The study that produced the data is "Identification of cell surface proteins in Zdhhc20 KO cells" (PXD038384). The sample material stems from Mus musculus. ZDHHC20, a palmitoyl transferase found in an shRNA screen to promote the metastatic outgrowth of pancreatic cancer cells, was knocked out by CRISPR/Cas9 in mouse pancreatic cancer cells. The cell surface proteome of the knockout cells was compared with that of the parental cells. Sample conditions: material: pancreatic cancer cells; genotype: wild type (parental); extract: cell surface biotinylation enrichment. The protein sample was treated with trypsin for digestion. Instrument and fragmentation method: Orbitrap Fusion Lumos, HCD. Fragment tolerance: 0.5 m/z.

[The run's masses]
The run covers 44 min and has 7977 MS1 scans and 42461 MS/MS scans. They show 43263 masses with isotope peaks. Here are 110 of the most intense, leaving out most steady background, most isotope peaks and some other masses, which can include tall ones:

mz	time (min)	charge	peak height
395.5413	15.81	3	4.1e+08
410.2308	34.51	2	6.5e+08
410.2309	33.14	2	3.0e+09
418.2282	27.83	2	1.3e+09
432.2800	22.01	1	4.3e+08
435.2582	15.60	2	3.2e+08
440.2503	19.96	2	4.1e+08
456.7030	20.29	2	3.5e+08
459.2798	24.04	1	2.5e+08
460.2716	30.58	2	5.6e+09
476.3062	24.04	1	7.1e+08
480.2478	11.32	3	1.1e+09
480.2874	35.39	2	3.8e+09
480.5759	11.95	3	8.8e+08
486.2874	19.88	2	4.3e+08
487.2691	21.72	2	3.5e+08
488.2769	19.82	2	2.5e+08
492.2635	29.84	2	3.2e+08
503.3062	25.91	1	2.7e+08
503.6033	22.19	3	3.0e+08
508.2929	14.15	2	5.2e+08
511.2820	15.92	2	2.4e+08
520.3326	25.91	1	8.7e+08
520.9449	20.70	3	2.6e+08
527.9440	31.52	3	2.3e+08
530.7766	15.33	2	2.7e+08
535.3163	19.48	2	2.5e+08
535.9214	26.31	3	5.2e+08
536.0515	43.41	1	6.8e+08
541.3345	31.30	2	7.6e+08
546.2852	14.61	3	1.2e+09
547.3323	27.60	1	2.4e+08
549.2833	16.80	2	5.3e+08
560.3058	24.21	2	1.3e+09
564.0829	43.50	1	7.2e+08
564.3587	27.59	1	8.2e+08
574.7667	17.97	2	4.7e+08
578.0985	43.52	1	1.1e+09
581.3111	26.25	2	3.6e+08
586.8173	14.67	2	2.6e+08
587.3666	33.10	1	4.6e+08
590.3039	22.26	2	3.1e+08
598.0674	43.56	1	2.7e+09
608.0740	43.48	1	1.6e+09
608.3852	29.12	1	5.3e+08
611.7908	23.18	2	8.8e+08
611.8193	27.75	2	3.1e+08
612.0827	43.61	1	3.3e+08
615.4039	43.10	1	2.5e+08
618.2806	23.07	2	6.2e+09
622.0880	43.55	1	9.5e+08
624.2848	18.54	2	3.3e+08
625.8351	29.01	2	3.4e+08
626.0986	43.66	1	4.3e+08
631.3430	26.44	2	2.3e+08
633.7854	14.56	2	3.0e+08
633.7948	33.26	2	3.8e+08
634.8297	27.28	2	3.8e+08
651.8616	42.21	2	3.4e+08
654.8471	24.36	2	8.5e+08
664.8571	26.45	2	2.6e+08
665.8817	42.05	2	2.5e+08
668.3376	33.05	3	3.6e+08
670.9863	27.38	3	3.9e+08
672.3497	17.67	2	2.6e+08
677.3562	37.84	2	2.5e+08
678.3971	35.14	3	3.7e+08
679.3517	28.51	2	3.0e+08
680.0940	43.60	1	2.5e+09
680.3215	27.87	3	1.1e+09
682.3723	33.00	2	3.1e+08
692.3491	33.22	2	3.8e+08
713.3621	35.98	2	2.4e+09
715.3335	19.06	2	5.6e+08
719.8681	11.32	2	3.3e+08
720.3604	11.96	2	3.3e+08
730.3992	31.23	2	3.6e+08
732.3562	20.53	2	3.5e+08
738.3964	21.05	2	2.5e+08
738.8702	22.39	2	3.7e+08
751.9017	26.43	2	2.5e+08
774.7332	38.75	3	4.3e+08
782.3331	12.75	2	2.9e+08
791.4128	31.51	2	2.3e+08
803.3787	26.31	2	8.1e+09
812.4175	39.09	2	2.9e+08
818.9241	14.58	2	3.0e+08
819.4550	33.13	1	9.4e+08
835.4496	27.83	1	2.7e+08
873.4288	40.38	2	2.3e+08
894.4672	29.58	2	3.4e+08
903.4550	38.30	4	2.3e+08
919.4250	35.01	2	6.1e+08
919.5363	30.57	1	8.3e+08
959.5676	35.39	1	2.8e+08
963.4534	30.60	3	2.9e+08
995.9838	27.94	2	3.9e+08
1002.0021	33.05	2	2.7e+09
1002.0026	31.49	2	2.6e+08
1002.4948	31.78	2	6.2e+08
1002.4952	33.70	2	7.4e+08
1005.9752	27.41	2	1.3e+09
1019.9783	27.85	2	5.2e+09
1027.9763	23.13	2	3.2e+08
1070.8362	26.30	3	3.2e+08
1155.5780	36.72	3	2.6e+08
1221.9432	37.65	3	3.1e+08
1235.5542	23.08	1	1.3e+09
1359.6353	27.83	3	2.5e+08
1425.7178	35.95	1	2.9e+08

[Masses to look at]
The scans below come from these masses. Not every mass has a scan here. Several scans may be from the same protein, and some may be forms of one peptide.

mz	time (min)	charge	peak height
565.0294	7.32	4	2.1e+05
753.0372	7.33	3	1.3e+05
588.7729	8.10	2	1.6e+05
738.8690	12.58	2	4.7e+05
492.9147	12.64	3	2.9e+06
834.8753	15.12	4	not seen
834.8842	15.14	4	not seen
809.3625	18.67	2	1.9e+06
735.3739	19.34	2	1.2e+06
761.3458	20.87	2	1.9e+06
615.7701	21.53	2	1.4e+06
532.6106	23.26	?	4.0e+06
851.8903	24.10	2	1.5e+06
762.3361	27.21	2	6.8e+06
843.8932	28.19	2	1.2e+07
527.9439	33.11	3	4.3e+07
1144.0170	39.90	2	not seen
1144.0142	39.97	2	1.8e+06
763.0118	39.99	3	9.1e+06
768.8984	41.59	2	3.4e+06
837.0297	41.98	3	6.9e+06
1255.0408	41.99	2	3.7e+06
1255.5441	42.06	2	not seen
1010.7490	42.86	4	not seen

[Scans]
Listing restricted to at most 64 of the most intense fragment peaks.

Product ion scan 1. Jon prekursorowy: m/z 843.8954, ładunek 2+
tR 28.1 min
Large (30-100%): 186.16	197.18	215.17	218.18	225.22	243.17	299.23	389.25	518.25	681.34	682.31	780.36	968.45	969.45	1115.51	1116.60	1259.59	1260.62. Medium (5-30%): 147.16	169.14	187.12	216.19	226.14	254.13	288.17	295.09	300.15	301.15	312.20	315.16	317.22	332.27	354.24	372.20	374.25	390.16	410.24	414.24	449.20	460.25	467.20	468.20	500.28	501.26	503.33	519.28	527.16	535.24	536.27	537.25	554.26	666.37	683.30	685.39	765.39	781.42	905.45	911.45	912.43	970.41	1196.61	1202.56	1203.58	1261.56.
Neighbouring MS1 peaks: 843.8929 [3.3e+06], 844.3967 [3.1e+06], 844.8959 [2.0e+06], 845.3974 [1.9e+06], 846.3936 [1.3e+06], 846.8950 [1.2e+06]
Sequences that fit: {"ELGQGSFGMVYEGNAK": "99%"}
From: Insulin receptor (Insr, P15208)
Peak assignments: y(1) = 147.16 | a(2) = 215.17 | y(2) = 218.18 | b(2)-H2O = 225.22 | b(2) = 243.17 | b(3) = 300.15 | y(3)-NH3 = 315.16 | y(3) = 332.27 | y(4)-NH3 = 372.20 | y(4) = 389.25 | y(4) 13C = 390.16 | b(4)-H2O = 410.24 | b(5)-H2O = 467.20 | y(5)-H2O = 500.28 | y(5) = 518.25 | y(5) 13C = 519.28 | b(6)-H2O = 554.26 | y(6) = 681.34 | y(6) 13C = 682.31 | y(7) = 780.36 | y(7) 13C = 781.42 | y(8) = 911.45 | y(9) = 968.45 | y(10) = 1115.51 | y(11) = 1202.56 | y(12) = 1259.59

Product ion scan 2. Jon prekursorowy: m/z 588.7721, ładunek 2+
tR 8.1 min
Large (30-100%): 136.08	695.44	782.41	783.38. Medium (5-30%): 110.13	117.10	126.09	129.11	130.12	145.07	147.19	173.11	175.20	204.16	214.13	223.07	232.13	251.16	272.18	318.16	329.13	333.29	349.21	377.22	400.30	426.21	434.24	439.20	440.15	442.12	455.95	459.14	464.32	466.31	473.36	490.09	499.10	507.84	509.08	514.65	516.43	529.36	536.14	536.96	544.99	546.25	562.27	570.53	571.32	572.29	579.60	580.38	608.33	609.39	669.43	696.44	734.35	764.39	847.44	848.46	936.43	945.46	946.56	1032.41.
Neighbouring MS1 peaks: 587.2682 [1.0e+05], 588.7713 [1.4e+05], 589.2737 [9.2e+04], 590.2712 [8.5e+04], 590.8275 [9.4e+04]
Sequences that fit: {"SGSYSSSSTSVK": "99%"}
From: Proteinase-activated receptor 2 (F2rl1, P55086)
Peak assignments: a(2) = 117.10 | y(1)-H2O = 129.11 | immonium Y = 136.08 | b(2) = 145.07 | y(1) = 147.19 | a(3) = 204.16 | b(3)-H2O = 214.13 | b(3) = 232.13 | y(3) = 333.29 | b(4)-H2O = 377.22 | y(4) = 434.24 | y(9)^2 = 473.36 | y(6) = 608.33 | y(6) 13C = 609.39 | y(7) = 695.44 | y(7) 13C = 696.44 | y(8)-H2O = 764.39 | y(8) = 782.41 | y(8) 13C = 783.38 | y(9) = 945.46 | y(9) 13C = 946.56 | y(10) = 1032.41

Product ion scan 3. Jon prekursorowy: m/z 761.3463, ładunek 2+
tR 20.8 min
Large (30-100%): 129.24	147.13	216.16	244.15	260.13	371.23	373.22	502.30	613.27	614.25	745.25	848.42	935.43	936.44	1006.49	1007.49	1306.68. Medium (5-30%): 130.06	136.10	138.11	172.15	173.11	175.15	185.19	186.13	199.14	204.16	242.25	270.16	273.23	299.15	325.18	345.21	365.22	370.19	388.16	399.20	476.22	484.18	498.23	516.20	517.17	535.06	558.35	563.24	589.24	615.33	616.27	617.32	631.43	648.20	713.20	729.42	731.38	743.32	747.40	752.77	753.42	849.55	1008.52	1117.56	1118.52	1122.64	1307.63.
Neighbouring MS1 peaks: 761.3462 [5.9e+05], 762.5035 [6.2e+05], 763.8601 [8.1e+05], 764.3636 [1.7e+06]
Sequences that fit: {"TNGDQASCENELLK": "99%"}
From: Insulin receptor (Insr, P15208)
Peak assignments: y(1) = 147.13 | b(2)-NH3 = 199.14 | b(2) = 216.16 | y(2)-H2O = 242.25 | y(2) = 260.13 | b(3) = 273.23 | b(4)-H2O = 370.19 | y(3) = 373.22 | b(4) = 388.16 | b(5)-H2O = 498.23 | y(4) = 502.30 | b(5) = 516.20 | y(6) = 745.25 | y(7) = 848.42 | y(7) 13C = 849.55 | y(8) = 935.43 | y(8) 13C = 936.44 | y(9) = 1006.49 | y(9) 13C = 1007.49 | y(10)-NH3 = 1117.56 | y(12) = 1306.68 | y(12) 13C = 1307.63

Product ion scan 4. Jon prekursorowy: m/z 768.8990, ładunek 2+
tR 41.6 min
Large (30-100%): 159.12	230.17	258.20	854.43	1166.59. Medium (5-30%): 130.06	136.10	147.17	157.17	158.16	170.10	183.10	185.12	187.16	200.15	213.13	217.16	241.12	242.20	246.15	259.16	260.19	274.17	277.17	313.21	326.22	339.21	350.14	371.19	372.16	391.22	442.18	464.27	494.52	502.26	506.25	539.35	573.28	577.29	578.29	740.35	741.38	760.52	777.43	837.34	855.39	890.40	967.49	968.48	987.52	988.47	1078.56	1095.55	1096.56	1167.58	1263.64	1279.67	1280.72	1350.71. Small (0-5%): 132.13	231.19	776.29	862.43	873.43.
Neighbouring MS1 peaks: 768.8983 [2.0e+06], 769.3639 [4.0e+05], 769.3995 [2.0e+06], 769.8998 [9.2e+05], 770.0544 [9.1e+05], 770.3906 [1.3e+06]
Sequences that fit: {"WAIAQLNYADMLK": "99%"}
From: Cytoplasmic dynein 1 heavy chain 1 (Dync1h1, Q9JHU4)
Peak assignments: y(1)-NH3 = 130.06 | immonium Y = 136.10 | y(1) = 147.17 | a(2) = 230.17 | b(2)-NH3 = 241.12 | b(2) = 258.20 | y(2) = 260.19 | b(3) = 371.19 | b(3) 13C = 372.16 | y(3) = 391.22 | b(4) = 442.18 | y(4) = 506.25 | y(9)-H2O^2 = 539.35 | y(5) = 577.29 | y(5) 13C = 578.29 | y(6) = 740.35 | y(6) 13C = 741.38 | y(7)-NH3 = 837.34 | y(7) = 854.43 | y(7) 13C = 855.39 | y(8) = 967.49 | y(8) 13C = 968.48 | y(9)-NH3 = 1078.56 | y(9) = 1095.55 | y(9) 13C = 1096.56 | y(10) = 1166.59 | y(10) 13C = 1167.58 | y(11) = 1279.67 | y(11) 13C = 1280.72 | y(12) = 1350.71

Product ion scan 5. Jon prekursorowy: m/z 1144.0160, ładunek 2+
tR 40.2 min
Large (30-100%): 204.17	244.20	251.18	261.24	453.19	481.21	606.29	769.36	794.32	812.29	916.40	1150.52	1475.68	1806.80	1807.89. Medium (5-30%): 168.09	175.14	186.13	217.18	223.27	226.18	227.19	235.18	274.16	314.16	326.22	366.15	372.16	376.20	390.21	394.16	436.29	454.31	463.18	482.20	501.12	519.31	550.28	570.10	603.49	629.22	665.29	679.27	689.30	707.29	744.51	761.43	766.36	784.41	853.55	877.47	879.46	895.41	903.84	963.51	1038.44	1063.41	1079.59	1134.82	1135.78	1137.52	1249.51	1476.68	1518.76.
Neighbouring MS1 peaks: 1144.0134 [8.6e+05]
Sequences that fit: {"DDLHPSFPEVSFFYSEENK": "99%"}
From: Insulin receptor (Insr, P15208)
Peak assignments: y(2) = 261.24 | b(3)-H2O = 326.22 | y(3)-H2O = 372.16 | y(3) = 390.21 | a(4) = 453.19 | b(4)-H2O = 463.18 | b(4) = 481.21 | b(4) 13C = 482.20 | y(4) = 519.31 | a(5) = 550.28 | y(5) = 606.29 | b(6) = 665.29 | y(6) = 769.36 | a(7) = 784.41 | b(7)-H2O = 794.32 | b(7) = 812.29 | y(15)^2 = 903.84 | y(7) = 916.40 | y(16)-H2O^2 = 963.51 | b(9) = 1038.44 | y(8) = 1063.41 | b(10) = 1137.52 | y(9) = 1150.52 | y(10) = 1249.51 | y(12) = 1475.68 | y(12) 13C = 1476.68 | b(13) = 1518.76 | y(15) = 1806.80 | y(15) 13C = 1807.89

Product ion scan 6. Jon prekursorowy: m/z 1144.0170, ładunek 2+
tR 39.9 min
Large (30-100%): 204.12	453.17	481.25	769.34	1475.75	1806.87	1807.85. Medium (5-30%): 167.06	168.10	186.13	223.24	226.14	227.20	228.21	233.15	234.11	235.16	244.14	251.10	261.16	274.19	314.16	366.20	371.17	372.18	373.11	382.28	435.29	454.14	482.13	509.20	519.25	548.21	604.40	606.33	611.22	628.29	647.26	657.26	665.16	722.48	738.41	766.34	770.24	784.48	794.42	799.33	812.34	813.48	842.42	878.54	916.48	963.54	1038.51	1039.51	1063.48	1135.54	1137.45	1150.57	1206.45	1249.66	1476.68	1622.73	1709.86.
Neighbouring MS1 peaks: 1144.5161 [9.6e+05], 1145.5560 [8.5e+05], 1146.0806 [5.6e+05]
The same precursor as scan 5 and at about the same time. Recurring here: that scan's y(5), y(6), y(7), y(8), y(9), y(10), y(12) and y(15).
Sequences that fit: {"DDLHPSFPEVSFFYSEENK": "99%"}
From: Insulin receptor (Insr, P15208)
Peak assignments: y(2)-NH3 = 244.14 | y(2) = 261.16 | y(3)-H2O = 372.18 | a(4) = 453.17 | b(4) = 481.25 | b(4) 13C = 482.13 | y(4) = 519.25 | y(5) = 606.33 | b(6)-H2O = 647.26 | y(12)^2 = 738.41 | y(6) = 769.34 | y(6) 13C = 770.24 | a(7) = 784.48 | b(7)-H2O = 794.42 | b(7) = 812.34 | b(7) 13C = 813.48 | y(7) = 916.48 | b(9) = 1038.51 | b(9) 13C = 1039.51 | y(8) = 1063.48 | b(10) = 1137.45 | y(9) = 1150.57 | y(10) = 1249.66 | y(12) = 1475.75 | y(12) 13C = 1476.68 | y(13) = 1622.73 | y(14) = 1709.86 | y(15) = 1806.87 | y(15) 13C = 1807.85

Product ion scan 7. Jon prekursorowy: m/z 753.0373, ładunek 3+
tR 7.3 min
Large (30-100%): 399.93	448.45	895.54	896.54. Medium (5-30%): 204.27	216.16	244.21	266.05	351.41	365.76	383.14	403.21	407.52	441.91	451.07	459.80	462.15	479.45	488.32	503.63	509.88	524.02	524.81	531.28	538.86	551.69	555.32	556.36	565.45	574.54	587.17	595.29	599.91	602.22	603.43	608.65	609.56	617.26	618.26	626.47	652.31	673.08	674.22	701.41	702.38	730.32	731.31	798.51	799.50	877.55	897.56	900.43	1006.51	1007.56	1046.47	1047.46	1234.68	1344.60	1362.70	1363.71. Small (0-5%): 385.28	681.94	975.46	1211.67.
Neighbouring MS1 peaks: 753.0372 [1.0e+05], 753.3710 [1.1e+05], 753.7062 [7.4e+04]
Sequences that fit: {"HQHQAQTSGATSQPPPSTTAPK": "99%"}
From: Myosin XVB (Myo15b, I7HPW8)
Peak assignments: y(2) = 244.21 | b(2) or b(4)^2 = 266.05 | y(7)^2 = 351.41 | b(6)^2 = 365.76 | b(3)-H2O = 385.28 | y(8)^2 = 399.93 | b(3) = 403.21 | y(9)^2 = 448.45 | b(8)^2 = 459.80 | b(9)^2 = 488.32 | b(10)^2 = 524.02 | b(4) = 531.28 | b(11)-H2O^2 = 565.45 | b(11)^2 = 574.54 | b(5) = 602.22 | b(13)-H2O^2 = 673.08 | b(13)^2 = 681.94 | y(7) = 701.41 | b(6) or b(14)^2 = 730.32 | y(8) = 798.51 | y(8) 13C = 799.50 | y(9)-H2O = 877.55 | y(9) = 895.54 | y(9) 13C = 896.54 | b(8)-H2O = 900.43 | b(9) = 975.46 | y(10)-NH3 = 1006.51 | b(10) = 1046.47 | b(10) 13C = 1047.46 | y(12) = 1211.67 | b(12) = 1234.68 | b(13)-H2O = 1344.60 | b(13) = 1362.70 | b(13) 13C = 1363.71

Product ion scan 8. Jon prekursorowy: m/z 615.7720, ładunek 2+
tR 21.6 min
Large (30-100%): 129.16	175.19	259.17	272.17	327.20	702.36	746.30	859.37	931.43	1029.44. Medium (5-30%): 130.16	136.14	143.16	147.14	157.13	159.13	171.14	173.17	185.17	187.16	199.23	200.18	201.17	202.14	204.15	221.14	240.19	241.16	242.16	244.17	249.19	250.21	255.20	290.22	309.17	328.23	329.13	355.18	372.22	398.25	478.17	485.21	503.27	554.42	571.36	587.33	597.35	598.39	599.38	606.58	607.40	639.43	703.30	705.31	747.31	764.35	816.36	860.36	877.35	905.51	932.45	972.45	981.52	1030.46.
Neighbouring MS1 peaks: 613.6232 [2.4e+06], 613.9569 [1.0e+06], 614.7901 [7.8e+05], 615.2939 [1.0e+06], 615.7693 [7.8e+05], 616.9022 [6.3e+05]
Sequences that fit: unassigned

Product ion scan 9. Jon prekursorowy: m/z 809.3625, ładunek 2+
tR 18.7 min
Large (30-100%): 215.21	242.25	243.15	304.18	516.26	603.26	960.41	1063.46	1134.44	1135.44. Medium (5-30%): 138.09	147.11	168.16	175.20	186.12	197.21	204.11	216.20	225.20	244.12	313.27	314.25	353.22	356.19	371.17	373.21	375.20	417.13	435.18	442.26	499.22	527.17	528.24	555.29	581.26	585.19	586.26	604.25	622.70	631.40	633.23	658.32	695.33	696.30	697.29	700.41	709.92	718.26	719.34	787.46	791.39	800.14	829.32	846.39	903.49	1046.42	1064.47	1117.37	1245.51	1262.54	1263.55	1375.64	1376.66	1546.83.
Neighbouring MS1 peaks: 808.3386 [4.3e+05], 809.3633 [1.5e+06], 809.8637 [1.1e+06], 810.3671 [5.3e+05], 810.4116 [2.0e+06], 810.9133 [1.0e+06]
Sequences that fit: {"IELQACNQDSPDER": "99%"}
From: Insulin receptor (Insr, P15208)
Peak assignments: y(1) = 175.20 | a(2) = 215.21 | b(2)-H2O = 225.20 | b(2) = 243.15 | y(2) = 304.18 | b(3) = 356.19 | y(4)-NH3 = 499.22 | y(4) = 516.26 | b(5) = 555.29 | y(5)-H2O = 585.19 | y(5) = 603.26 | y(5) 13C = 604.25 | b(6) = 658.32 | y(6)-H2O = 700.41 | y(6) = 718.26 | y(6) 13C = 719.34 | y(7)-NH3 = 829.32 | y(7) = 846.39 | y(8) = 960.41 | y(9)-NH3 = 1046.42 | y(9) = 1063.46 | y(9) 13C = 1064.47 | y(10)-NH3 = 1117.37 | y(10) = 1134.44 | y(10) 13C = 1135.44 | y(11)-NH3 = 1245.51 | y(11) = 1262.54 | y(11) 13C = 1263.55 | y(12) = 1375.64 | y(12) 13C = 1376.66

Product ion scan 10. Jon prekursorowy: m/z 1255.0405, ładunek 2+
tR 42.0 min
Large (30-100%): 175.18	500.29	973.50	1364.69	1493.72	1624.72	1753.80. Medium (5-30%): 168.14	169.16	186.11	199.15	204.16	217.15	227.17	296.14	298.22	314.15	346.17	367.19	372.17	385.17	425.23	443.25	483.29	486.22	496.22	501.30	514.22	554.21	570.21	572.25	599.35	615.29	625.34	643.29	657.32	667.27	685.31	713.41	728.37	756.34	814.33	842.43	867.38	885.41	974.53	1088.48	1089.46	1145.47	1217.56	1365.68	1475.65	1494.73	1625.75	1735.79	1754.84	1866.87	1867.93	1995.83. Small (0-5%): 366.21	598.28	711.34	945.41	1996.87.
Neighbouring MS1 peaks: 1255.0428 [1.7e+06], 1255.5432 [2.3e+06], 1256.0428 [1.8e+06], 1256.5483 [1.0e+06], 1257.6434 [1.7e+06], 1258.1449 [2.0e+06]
Sequences that fit: {"APESEELEMEFEDMENVPLDR": "99%"}
From: Insulin receptor (Insr, P15208)
Peak assignments: b(2) = 169.16 | y(1) = 175.18 | b(3) = 298.22 | b(4)-H2O = 367.19 | b(4) = 385.17 | y(4)-NH3 = 483.29 | a(5) = 486.22 | b(5)-H2O = 496.22 | y(4) = 500.29 | y(4) 13C = 501.30 | b(5) = 514.22 | y(5) = 599.35 | a(6) = 615.29 | b(6)-H2O = 625.34 | b(6) = 643.29 | y(6) = 713.41 | a(7) = 728.37 | b(7) = 756.34 | y(7) = 842.43 | b(8)-H2O = 867.38 | b(8) = 885.41 | y(8) = 973.50 | y(8) 13C = 974.53 | y(9) = 1088.48 | y(9) 13C = 1089.46 | b(10) = 1145.47 | y(10) = 1217.56 | y(11) = 1364.69 | y(11) 13C = 1365.68 | y(12)-H2O = 1475.65 | y(12) = 1493.72 | y(12) 13C = 1494.73 | y(13) = 1624.72 | y(13) 13C = 1625.75 | y(14)-H2O = 1735.79 | y(14) = 1753.80 | y(14) 13C = 1754.84 | y(15) = 1866.87 | y(15) 13C = 1867.93 | y(16) = 1995.83 | y(16) 13C = 1996.87

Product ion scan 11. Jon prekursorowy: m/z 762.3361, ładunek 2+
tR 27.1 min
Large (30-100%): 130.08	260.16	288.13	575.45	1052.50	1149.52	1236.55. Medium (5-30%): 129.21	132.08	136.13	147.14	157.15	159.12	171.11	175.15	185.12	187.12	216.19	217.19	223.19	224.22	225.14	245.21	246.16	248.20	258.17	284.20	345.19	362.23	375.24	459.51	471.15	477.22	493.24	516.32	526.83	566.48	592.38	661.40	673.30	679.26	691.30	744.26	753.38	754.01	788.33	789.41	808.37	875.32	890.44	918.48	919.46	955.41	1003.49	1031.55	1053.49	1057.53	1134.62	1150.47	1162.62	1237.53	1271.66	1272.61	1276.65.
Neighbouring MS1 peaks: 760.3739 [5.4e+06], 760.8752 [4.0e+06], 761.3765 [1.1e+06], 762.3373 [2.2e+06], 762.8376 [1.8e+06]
Sequences that fit: {"TWSPPFESDDSQK": "99%"}
From: Insulin receptor (Insr, P15208)
Peak assignments: y(1)-NH3 = 130.08 | y(1) = 147.14 | immonium W = 159.12 | y(2)-NH3 = 258.17 | a(2) = 260.16 | b(2) = 288.13 | y(3)-NH3 = 345.19 | y(3) = 362.23 | b(3) = 375.24 | y(4) = 477.22 | y(9)^2 = 526.83 | y(10)^2 = 575.45 | y(5) = 592.38 | y(6) = 679.26 | parent-H2O^2 = 753.38 | y(7) = 808.37 | y(8) = 955.41 | y(9) = 1052.50 | y(9) 13C = 1053.49 | y(10) = 1149.52 | y(10) 13C = 1150.47 | b(10) = 1162.62 | y(11) = 1236.55 | y(11) 13C = 1237.53

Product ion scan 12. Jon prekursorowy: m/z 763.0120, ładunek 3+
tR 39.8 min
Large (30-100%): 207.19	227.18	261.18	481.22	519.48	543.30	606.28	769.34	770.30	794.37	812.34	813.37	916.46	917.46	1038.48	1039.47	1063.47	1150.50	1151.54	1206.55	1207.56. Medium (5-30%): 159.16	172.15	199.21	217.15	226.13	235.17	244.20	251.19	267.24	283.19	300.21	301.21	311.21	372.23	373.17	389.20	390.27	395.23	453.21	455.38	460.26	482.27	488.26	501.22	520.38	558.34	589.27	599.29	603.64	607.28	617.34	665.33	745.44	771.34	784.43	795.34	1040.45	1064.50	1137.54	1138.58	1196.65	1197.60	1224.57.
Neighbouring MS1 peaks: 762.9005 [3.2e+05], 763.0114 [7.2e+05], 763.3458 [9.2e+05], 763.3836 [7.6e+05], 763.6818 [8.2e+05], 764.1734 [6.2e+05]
The same neutral mass as scan 5, in a different charge state and at about the same time. Recurring here: scan 5's b(10), y(2), y(3), y(5), y(6), y(7), y(8) and y(9).
Sequences that fit: {"DDLHPSFPEVSFFYSEENK": "99%"}
From: Insulin receptor (Insr, P15208)
Peak assignments: y(2) = 261.18 | y(3)-H2O = 372.23 | y(3) = 390.27 | a(4) = 453.21 | b(8)^2 = 455.38 | b(4) = 481.22 | b(4) 13C = 482.27 | y(4)-H2O = 501.22 | y(5)-NH3 = 589.27 | y(5) = 606.28 | y(5) 13C = 607.28 | b(6) = 665.33 | y(6) = 769.34 | y(6) 13C = 770.30 | b(7)-H2O = 794.37 | b(7)-H2O 13C = 795.34 | b(7) = 812.34 | b(7) 13C = 813.37 | y(7) = 916.46 | y(7) 13C = 917.46 | b(9) = 1038.48 | b(9) 13C = 1039.47 | y(8) = 1063.47 | y(8) 13C = 1064.50 | b(10) = 1137.54 | b(10) 13C = 1138.58 | y(9) = 1150.50 | y(9) 13C = 1151.54 | b(11)-H2O = 1206.55 | b(11)-H2O 13C = 1207.56 | b(11) = 1224.57

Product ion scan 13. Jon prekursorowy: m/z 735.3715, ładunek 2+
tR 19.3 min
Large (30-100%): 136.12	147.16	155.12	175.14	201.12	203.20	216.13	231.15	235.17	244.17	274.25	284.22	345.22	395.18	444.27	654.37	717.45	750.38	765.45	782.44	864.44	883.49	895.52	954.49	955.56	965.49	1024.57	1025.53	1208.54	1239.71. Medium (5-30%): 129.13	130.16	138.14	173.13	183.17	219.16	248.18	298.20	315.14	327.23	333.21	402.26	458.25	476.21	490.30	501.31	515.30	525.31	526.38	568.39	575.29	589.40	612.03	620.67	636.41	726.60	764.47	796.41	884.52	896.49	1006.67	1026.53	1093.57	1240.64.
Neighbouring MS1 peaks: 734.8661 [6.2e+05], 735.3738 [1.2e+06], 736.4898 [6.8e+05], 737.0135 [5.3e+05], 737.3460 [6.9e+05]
Sequences that fit: {"VMSQEIQEQLHK": "95%"}
From: Cytoplasmic dynein 1 heavy chain 1 (Dync1h1, Q9JHU4)
Peak assignments: y(1)-H2O = 129.13 | y(1) = 147.16 | a(2) = 203.20 | b(2) = 231.15 | y(2) = 284.22 | y(4) = 525.31 | b(5) = 575.29 | y(10)^2 = 620.67 | y(5)-H2O = 636.41 | y(5) = 654.37 | parent-H2O^2 = 726.60 | y(6)-H2O = 764.47 | y(6) = 782.44 | y(7) = 895.52 | y(7) 13C = 896.49 | y(8) = 1024.57 | y(10) = 1239.71 | y(10) 13C = 1240.64

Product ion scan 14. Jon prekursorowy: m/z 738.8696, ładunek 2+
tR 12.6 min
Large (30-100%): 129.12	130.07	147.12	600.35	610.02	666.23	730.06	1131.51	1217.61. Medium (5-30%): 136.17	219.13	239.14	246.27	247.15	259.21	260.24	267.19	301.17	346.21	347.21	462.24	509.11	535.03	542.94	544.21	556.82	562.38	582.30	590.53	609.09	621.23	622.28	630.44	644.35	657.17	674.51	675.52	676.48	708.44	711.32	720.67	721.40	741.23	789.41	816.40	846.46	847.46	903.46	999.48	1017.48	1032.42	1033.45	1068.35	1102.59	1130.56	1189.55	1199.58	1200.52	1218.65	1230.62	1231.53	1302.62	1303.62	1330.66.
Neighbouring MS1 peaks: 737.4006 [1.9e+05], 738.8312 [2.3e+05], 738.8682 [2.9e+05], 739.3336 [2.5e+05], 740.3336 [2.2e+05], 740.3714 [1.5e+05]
Sequences that fit: {"EEAGGREGGSSLSIK": "99%"}
From: Insulin receptor (Insr, P15208)
Peak assignments: y(1)-H2O = 129.12 | y(1) = 147.12 | b(2) = 259.21 | y(2) = 260.24 | y(7)^2 = 346.21 | b(6)-H2O = 582.30 | b(6) = 600.35 | y(13)^2 = 610.02 | b(14)^2 = 666.23 | y(14)^2 = 674.51 | b(7)-H2O = 711.32 | parent-H2O^2 = 730.06 | b(11)-H2O = 999.48 | b(11) = 1017.48 | a(12) = 1102.59 | b(12) = 1130.56 | a(13) = 1189.55 | b(13)-H2O = 1199.58 | b(13) = 1217.61 | y(13) = 1218.65 | a(14) = 1302.62 | b(14) = 1330.66

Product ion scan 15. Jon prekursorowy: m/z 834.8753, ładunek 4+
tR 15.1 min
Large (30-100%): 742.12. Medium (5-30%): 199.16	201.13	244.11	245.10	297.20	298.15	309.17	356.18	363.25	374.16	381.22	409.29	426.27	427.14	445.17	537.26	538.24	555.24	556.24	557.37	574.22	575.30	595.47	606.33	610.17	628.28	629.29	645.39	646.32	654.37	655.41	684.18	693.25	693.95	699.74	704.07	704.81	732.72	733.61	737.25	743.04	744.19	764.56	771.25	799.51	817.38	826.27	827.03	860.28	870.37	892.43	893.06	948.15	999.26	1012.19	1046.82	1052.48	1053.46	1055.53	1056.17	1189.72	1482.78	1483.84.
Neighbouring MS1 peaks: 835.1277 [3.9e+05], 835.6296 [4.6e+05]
Sequences that fit: {"EDEAEPAQEEVPTQGEDPPVHSSNSAPQHPK": "99%"}
From: Myosin XVB (Myo15b, I7HPW8)
Peak assignments: y(2) = 244.11 | b(3)-H2O = 356.18 | y(3)-H2O = 363.25 | b(3) = 374.16 | y(3) = 381.22 | b(4) = 445.17 | b(5) = 574.22 | y(11)^2 or y(17)^3 = 595.47 | y(5) = 606.33 | y(20)^3 = 704.07 | y(14)^2 = 742.12 | y(7) = 764.56 | y(15)^2 = 799.51 | b(8) = 870.37 | y(17)^2 = 892.43 | b(9) = 999.26 | y(10) = 1052.48 | y(10) 13C = 1053.46 | y(20)^2 = 1055.53 | y(11) = 1189.72 | y(14) = 1482.78 | y(14) 13C = 1483.84

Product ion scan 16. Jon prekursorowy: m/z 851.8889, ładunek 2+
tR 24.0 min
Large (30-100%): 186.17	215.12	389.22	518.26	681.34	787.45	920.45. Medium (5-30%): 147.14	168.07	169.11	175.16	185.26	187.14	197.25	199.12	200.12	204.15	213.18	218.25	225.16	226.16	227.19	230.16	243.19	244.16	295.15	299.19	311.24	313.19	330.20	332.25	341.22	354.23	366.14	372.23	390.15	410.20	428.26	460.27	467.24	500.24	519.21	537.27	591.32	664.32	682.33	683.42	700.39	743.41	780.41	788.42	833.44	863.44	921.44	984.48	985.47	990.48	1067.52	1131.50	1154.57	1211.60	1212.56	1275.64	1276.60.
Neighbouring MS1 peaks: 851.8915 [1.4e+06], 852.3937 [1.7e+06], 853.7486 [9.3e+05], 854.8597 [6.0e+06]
Against scan 1, the neutral mass is about 15.99 Da heavier. Recurring here: scan 1's b(2), y(1), y(2), y(3), y(4), y(5), y(6) and y(7). Shifted by that mass: that scan's y(9) to 984.48, y(10) to 1131.50, y(12) to 1275.64.
Sequences that fit: {"ELGQGSFGM(ox)VYEGNAK": "99%"}
From: Insulin receptor (Insr, P15208)
Peak assignments: y(1) = 147.14 | a(2) = 215.12 | y(2) = 218.25 | b(2)-H2O = 225.16 | b(2) = 243.19 | y(3) = 332.25 | y(4)-NH3 = 372.23 | y(4) = 389.22 | y(4) 13C = 390.15 | b(4)-H2O = 410.20 | b(4) = 428.26 | b(5)-H2O = 467.24 | y(5)-H2O = 500.24 | y(5) = 518.26 | y(5) 13C = 519.21 | y(6)-NH3 = 664.32 | y(6) = 681.34 | y(6) 13C = 682.33 | y(7) = 780.41 | y(15)^2 = 787.45 | y(9) = 984.48 | y(9) 13C = 985.47 | y(10) = 1131.50 | y(12) = 1275.64 | y(12) 13C = 1276.60

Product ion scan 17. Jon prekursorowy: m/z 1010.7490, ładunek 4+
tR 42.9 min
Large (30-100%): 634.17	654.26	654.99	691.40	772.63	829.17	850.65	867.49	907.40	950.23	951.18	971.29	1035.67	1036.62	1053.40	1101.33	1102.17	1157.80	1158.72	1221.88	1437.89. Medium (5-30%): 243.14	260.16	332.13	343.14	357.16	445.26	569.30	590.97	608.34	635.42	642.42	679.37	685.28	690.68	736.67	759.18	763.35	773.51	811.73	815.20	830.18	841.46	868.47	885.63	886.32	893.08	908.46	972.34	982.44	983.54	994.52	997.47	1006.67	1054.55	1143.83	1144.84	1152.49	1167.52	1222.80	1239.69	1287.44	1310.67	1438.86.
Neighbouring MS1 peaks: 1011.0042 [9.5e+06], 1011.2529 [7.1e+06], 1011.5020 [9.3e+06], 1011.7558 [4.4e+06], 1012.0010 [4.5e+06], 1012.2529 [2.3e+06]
Sequences that fit: {"SLRPDAENNPGRPPPTLQEMIQMTAEIADGMAYLNAK": "99%"}
From: Insulin receptor (Insr, P15208)
Peak assignments: y(3) = 332.13 | b(3) = 357.16 | y(4) = 445.26 | b(5) = 569.30 | y(5) = 608.34 | b(12)^2 = 654.26 | y(6) = 679.37 | b(16)^2 = 850.65 | y(8) = 867.49 | y(8) 13C = 868.47 | b(17)^2 = 907.40 | b(18)^2 = 971.29 | y(9) = 982.44 | b(9) = 997.47 | b(19)^2 = 1035.67 | y(10) = 1053.40 | y(10) 13C = 1054.55 | b(20)^2 = 1101.33 | b(21)^2 = 1157.80 | b(22)^2 or y(22)^2 = 1221.88 | b(23)^2 = 1287.44 | b(26)^2 = 1437.89

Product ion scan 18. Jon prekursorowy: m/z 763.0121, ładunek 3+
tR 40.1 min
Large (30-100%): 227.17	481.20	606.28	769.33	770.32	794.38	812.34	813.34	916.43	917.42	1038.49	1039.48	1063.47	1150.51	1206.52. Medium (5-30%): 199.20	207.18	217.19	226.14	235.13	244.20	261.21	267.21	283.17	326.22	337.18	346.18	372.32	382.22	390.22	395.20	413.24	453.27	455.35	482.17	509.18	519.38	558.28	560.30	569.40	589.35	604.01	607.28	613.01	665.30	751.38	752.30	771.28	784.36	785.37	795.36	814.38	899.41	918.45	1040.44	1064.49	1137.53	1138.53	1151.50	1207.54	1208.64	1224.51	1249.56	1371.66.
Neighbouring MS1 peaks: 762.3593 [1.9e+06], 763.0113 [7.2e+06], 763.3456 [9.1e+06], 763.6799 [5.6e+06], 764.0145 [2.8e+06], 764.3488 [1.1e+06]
The same precursor as scan 12 and at about the same time. The peaks in common include scan 12's b(11), y(2), y(3), y(5), y(6), y(7), y(8) and y(9).
Sequences that fit: {"DDLHPSFPEVSFFYSEENK": "99%"}
From: Insulin receptor (Insr, P15208)
Peak assignments: y(2)-NH3 = 244.20 | y(2) = 261.21 | b(3)-H2O = 326.22 | y(3) = 390.22 | a(4) = 453.27 | b(8)^2 = 455.35 | b(4) = 481.20 | b(4) 13C = 482.17 | y(4) = 519.38 | b(5)-H2O or b(10)-H2O^2 = 560.30 | b(10)^2 = 569.40 | y(5)-NH3 = 589.35 | b(11)-H2O^2 = 604.01 | y(5) = 606.28 | y(5) 13C = 607.28 | b(11)^2 = 613.01 | b(6) = 665.30 | y(6) = 769.33 | y(6) 13C = 770.32 | a(7) = 784.36 | b(7)-H2O = 794.38 | b(7)-H2O 13C = 795.36 | b(7) = 812.34 | b(7) 13C = 813.34 | y(7)-NH3 = 899.41 | y(7) = 916.43 | y(7) 13C = 917.42 | b(9) = 1038.49 | b(9) 13C = 1039.48 | y(8) = 1063.47 | y(8) 13C = 1064.49 | b(10) = 1137.53 | b(10) 13C = 1138.53 | y(9) = 1150.51 | y(9) 13C = 1151.50 | b(11)-H2O = 1206.52 | b(11)-H2O 13C = 1207.54 | b(11) = 1224.51 | y(10) = 1249.56 | b(12) = 1371.66

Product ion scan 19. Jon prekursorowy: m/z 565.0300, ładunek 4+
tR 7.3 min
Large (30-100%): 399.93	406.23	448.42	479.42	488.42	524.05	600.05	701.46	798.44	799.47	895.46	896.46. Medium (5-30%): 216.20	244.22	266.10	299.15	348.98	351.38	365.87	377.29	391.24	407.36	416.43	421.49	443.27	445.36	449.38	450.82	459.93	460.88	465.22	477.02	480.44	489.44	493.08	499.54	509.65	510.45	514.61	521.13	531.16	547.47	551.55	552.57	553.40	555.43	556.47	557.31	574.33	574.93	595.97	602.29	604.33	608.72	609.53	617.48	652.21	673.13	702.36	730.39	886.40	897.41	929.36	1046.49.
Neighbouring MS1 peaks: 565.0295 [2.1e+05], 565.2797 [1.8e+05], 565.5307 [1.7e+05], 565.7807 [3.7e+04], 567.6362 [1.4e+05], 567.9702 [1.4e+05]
Same neutral mass as scan 7, in a different charge state and at about the same time. The peaks in common include that scan's b(10)^2, y(2), y(7), y(7)^2, y(8), y(8)^2, y(9) and y(9)^2.
Sequences that fit: {"HQHQAQTSGATSQPPPSTTAPK": "99%"}
From: Myosin XVB (Myo15b, I7HPW8)
Peak assignments: y(2) = 244.22 | b(2) or b(4)^2 = 266.10 | y(7)^2 = 351.38 | b(6)^2 = 365.87 | y(8)^2 = 399.93 | b(7)^2 or y(4) = 416.43 | y(9)^2 = 448.42 | b(8)^2 = 459.93 | b(9)^2 = 488.42 | b(10)^2 = 524.05 | b(11)^2 or a(5) = 574.33 | b(5) = 602.29 | y(6) = 604.33 | y(7) = 701.46 | y(7) 13C = 702.36 | b(6) or b(14)^2 = 730.39 | y(8) = 798.44 | y(8) 13C = 799.47 | y(9) = 895.46 | y(9) 13C = 896.46 | b(10) = 1046.49

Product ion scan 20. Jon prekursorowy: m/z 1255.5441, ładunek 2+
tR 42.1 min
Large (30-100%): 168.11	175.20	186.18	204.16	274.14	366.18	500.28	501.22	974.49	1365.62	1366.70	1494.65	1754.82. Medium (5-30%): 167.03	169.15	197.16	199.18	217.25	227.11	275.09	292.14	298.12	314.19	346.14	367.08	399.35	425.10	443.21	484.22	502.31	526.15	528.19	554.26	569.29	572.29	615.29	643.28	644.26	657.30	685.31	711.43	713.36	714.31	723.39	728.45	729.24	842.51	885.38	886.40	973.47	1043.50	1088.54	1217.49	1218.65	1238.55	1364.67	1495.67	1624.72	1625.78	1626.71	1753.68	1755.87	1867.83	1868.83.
Sequences that fit: {"APESEELEMEFEDMENVPLDR as its M+1 isotope": "98%"}
From: Insulin receptor (Insr, P15208)
Peak assignments: y(1) = 175.20 | b(3) = 298.12 | y(4) = 500.28 | y(4) 13C = 501.22 | a(6) = 615.29 | b(6) = 643.28 | y(6) = 713.36 | y(7) = 842.51 | b(8) = 885.38 | y(8) = 973.47 | y(9) = 1088.54 | y(10) = 1217.49 | y(10) 13C = 1218.65 | y(11) = 1364.67 | y(13) = 1624.72 | y(14) = 1753.68

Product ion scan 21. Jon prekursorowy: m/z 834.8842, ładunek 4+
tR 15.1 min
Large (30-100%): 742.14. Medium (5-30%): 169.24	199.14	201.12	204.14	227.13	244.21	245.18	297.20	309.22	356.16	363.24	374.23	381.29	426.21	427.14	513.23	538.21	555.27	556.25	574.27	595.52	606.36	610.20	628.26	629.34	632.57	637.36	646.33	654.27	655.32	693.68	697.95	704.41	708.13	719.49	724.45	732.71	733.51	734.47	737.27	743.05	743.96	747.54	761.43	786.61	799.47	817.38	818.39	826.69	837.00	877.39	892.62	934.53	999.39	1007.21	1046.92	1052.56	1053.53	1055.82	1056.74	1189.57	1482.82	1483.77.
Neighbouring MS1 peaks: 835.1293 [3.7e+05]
The same precursor as scan 15 and at about the same time. Recurring here: that scan's y(5), y(10), y(11), y(14), y(14)^2, y(15)^2, y(17)^2 and y(20)^2.
Sequences that fit: {"EDEAEPAQEEVPTQGEDPPVHSSNSAPQHPK": "90%"}
From: Myosin XVB (Myo15b, I7HPW8)
Peak assignments: y(2) = 244.21 | b(3)-H2O = 356.16 | y(3)-H2O = 363.24 | b(3) = 374.23 | y(3) = 381.29 | b(4)-H2O = 427.14 | b(5) = 574.27 | y(11)^2 or y(17)^3 = 595.52 | y(5) = 606.36 | y(20)^3 or b(13)-H2O^2 = 704.41 | y(14)^2 = 742.14 | y(15)^2 = 799.47 | y(17)^2 = 892.62 | b(9) = 999.39 | y(19)^2 = 1007.21 | y(10) = 1052.56 | y(20)^2 = 1055.82 | y(11) = 1189.57 | y(14) = 1482.82 | y(14) 13C = 1483.77

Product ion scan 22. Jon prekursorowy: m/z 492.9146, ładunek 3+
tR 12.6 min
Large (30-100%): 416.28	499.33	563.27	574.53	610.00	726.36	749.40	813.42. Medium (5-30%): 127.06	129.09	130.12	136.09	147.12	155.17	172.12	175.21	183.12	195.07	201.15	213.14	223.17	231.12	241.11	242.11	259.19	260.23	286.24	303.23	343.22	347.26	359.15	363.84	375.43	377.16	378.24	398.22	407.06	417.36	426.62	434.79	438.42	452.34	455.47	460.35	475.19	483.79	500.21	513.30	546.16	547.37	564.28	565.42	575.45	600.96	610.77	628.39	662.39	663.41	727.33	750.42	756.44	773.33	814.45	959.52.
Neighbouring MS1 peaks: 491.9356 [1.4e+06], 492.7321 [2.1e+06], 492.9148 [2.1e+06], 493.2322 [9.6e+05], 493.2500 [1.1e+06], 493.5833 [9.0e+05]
Same neutral mass as scan 14, at another charge and at about the same time. The peaks in common include that scan's b(2), y(1) and y(13)^2.
Sequences that fit: {"EEAGGREGGSSLSIK": "99%"}
From: Insulin receptor (Insr, P15208)
Peak assignments: y(1)-H2O = 129.09 | y(1) = 147.12 | b(2)-H2O = 241.11 | b(2) = 259.19 | y(3) = 347.26 | y(4) = 460.35 | y(11)^2 = 546.16 | y(12)^2 = 574.53 | y(13)^2 = 610.00

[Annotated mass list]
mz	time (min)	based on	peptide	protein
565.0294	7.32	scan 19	HQHQAQTSGATSQPPPSTTAPK	Myo15b
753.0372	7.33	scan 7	HQHQAQTSGATSQPPPSTTAPK	Myo15b
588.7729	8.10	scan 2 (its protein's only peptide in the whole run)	SGSYSSSSTSVK	F2rl1 (rests on one peptide)
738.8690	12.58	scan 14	EEAGGREGGSSLSIK	Insr
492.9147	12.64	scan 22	EEAGGREGGSSLSIK	Insr
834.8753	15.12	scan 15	EDEAEPAQEEVPTQGEDPPVHSSNSAPQHPK	Myo15b
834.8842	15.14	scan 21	EDEAEPAQEEVPTQGEDPPVHSSNSAPQHPK	Myo15b
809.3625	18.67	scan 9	IELQACNQDSPDER	Insr
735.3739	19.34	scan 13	VMSQEIQEQLHK	Dync1h1
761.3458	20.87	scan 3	TNGDQASCENELLK	Insr
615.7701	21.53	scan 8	unlabelled	-
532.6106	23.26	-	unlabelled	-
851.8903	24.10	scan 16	ELGQGSFGM(ox)VYEGNAK	Insr
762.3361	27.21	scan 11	TWSPPFESDDSQK	Insr
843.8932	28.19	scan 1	ELGQGSFGMVYEGNAK	Insr
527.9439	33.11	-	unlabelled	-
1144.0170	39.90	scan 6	DDLHPSFPEVSFFYSEENK	Insr
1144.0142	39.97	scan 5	DDLHPSFPEVSFFYSEENK	Insr
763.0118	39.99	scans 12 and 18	DDLHPSFPEVSFFYSEENK	Insr
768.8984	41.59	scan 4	WAIAQLNYADMLK	Dync1h1
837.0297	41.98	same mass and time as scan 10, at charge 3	APESEELEMEFEDMENVPLDR	Insr
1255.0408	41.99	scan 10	APESEELEMEFEDMENVPLDR	Insr
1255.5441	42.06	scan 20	APESEELEMEFEDMENVPLDR as its M+1 isotope	Insr
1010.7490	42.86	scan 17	SLRPDAENNPGRPPPTLQEMIQMTAEIADGMAYLNAK	Insr

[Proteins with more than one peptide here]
- Scans 1, 3, 5, 6, 9, 10, 11, 12, 14, 16, 17, 18, 20 and 22: 8 peptides of Insulin receptor (Insr, P15208). These scans cover residues 488-501, 686-698, 810-823, 1018-1033, 1107-1143, 1282-1321 and 1328-1342 of its 1372 residues.
- Scans 4 and 13: 2 peptides of Cytoplasmic dynein 1 heavy chain 1 (Dync1h1, Q9JHU4). These scans cover residues 3253-3264 and 3393-3405 of its 4644 residues.
- Scans 7, 15, 19 and 21: 2 peptides of Myosin XVB (Myo15b, I7HPW8). These scans cover residues 1909-1930 and 2040-2070 of its 3033 residues.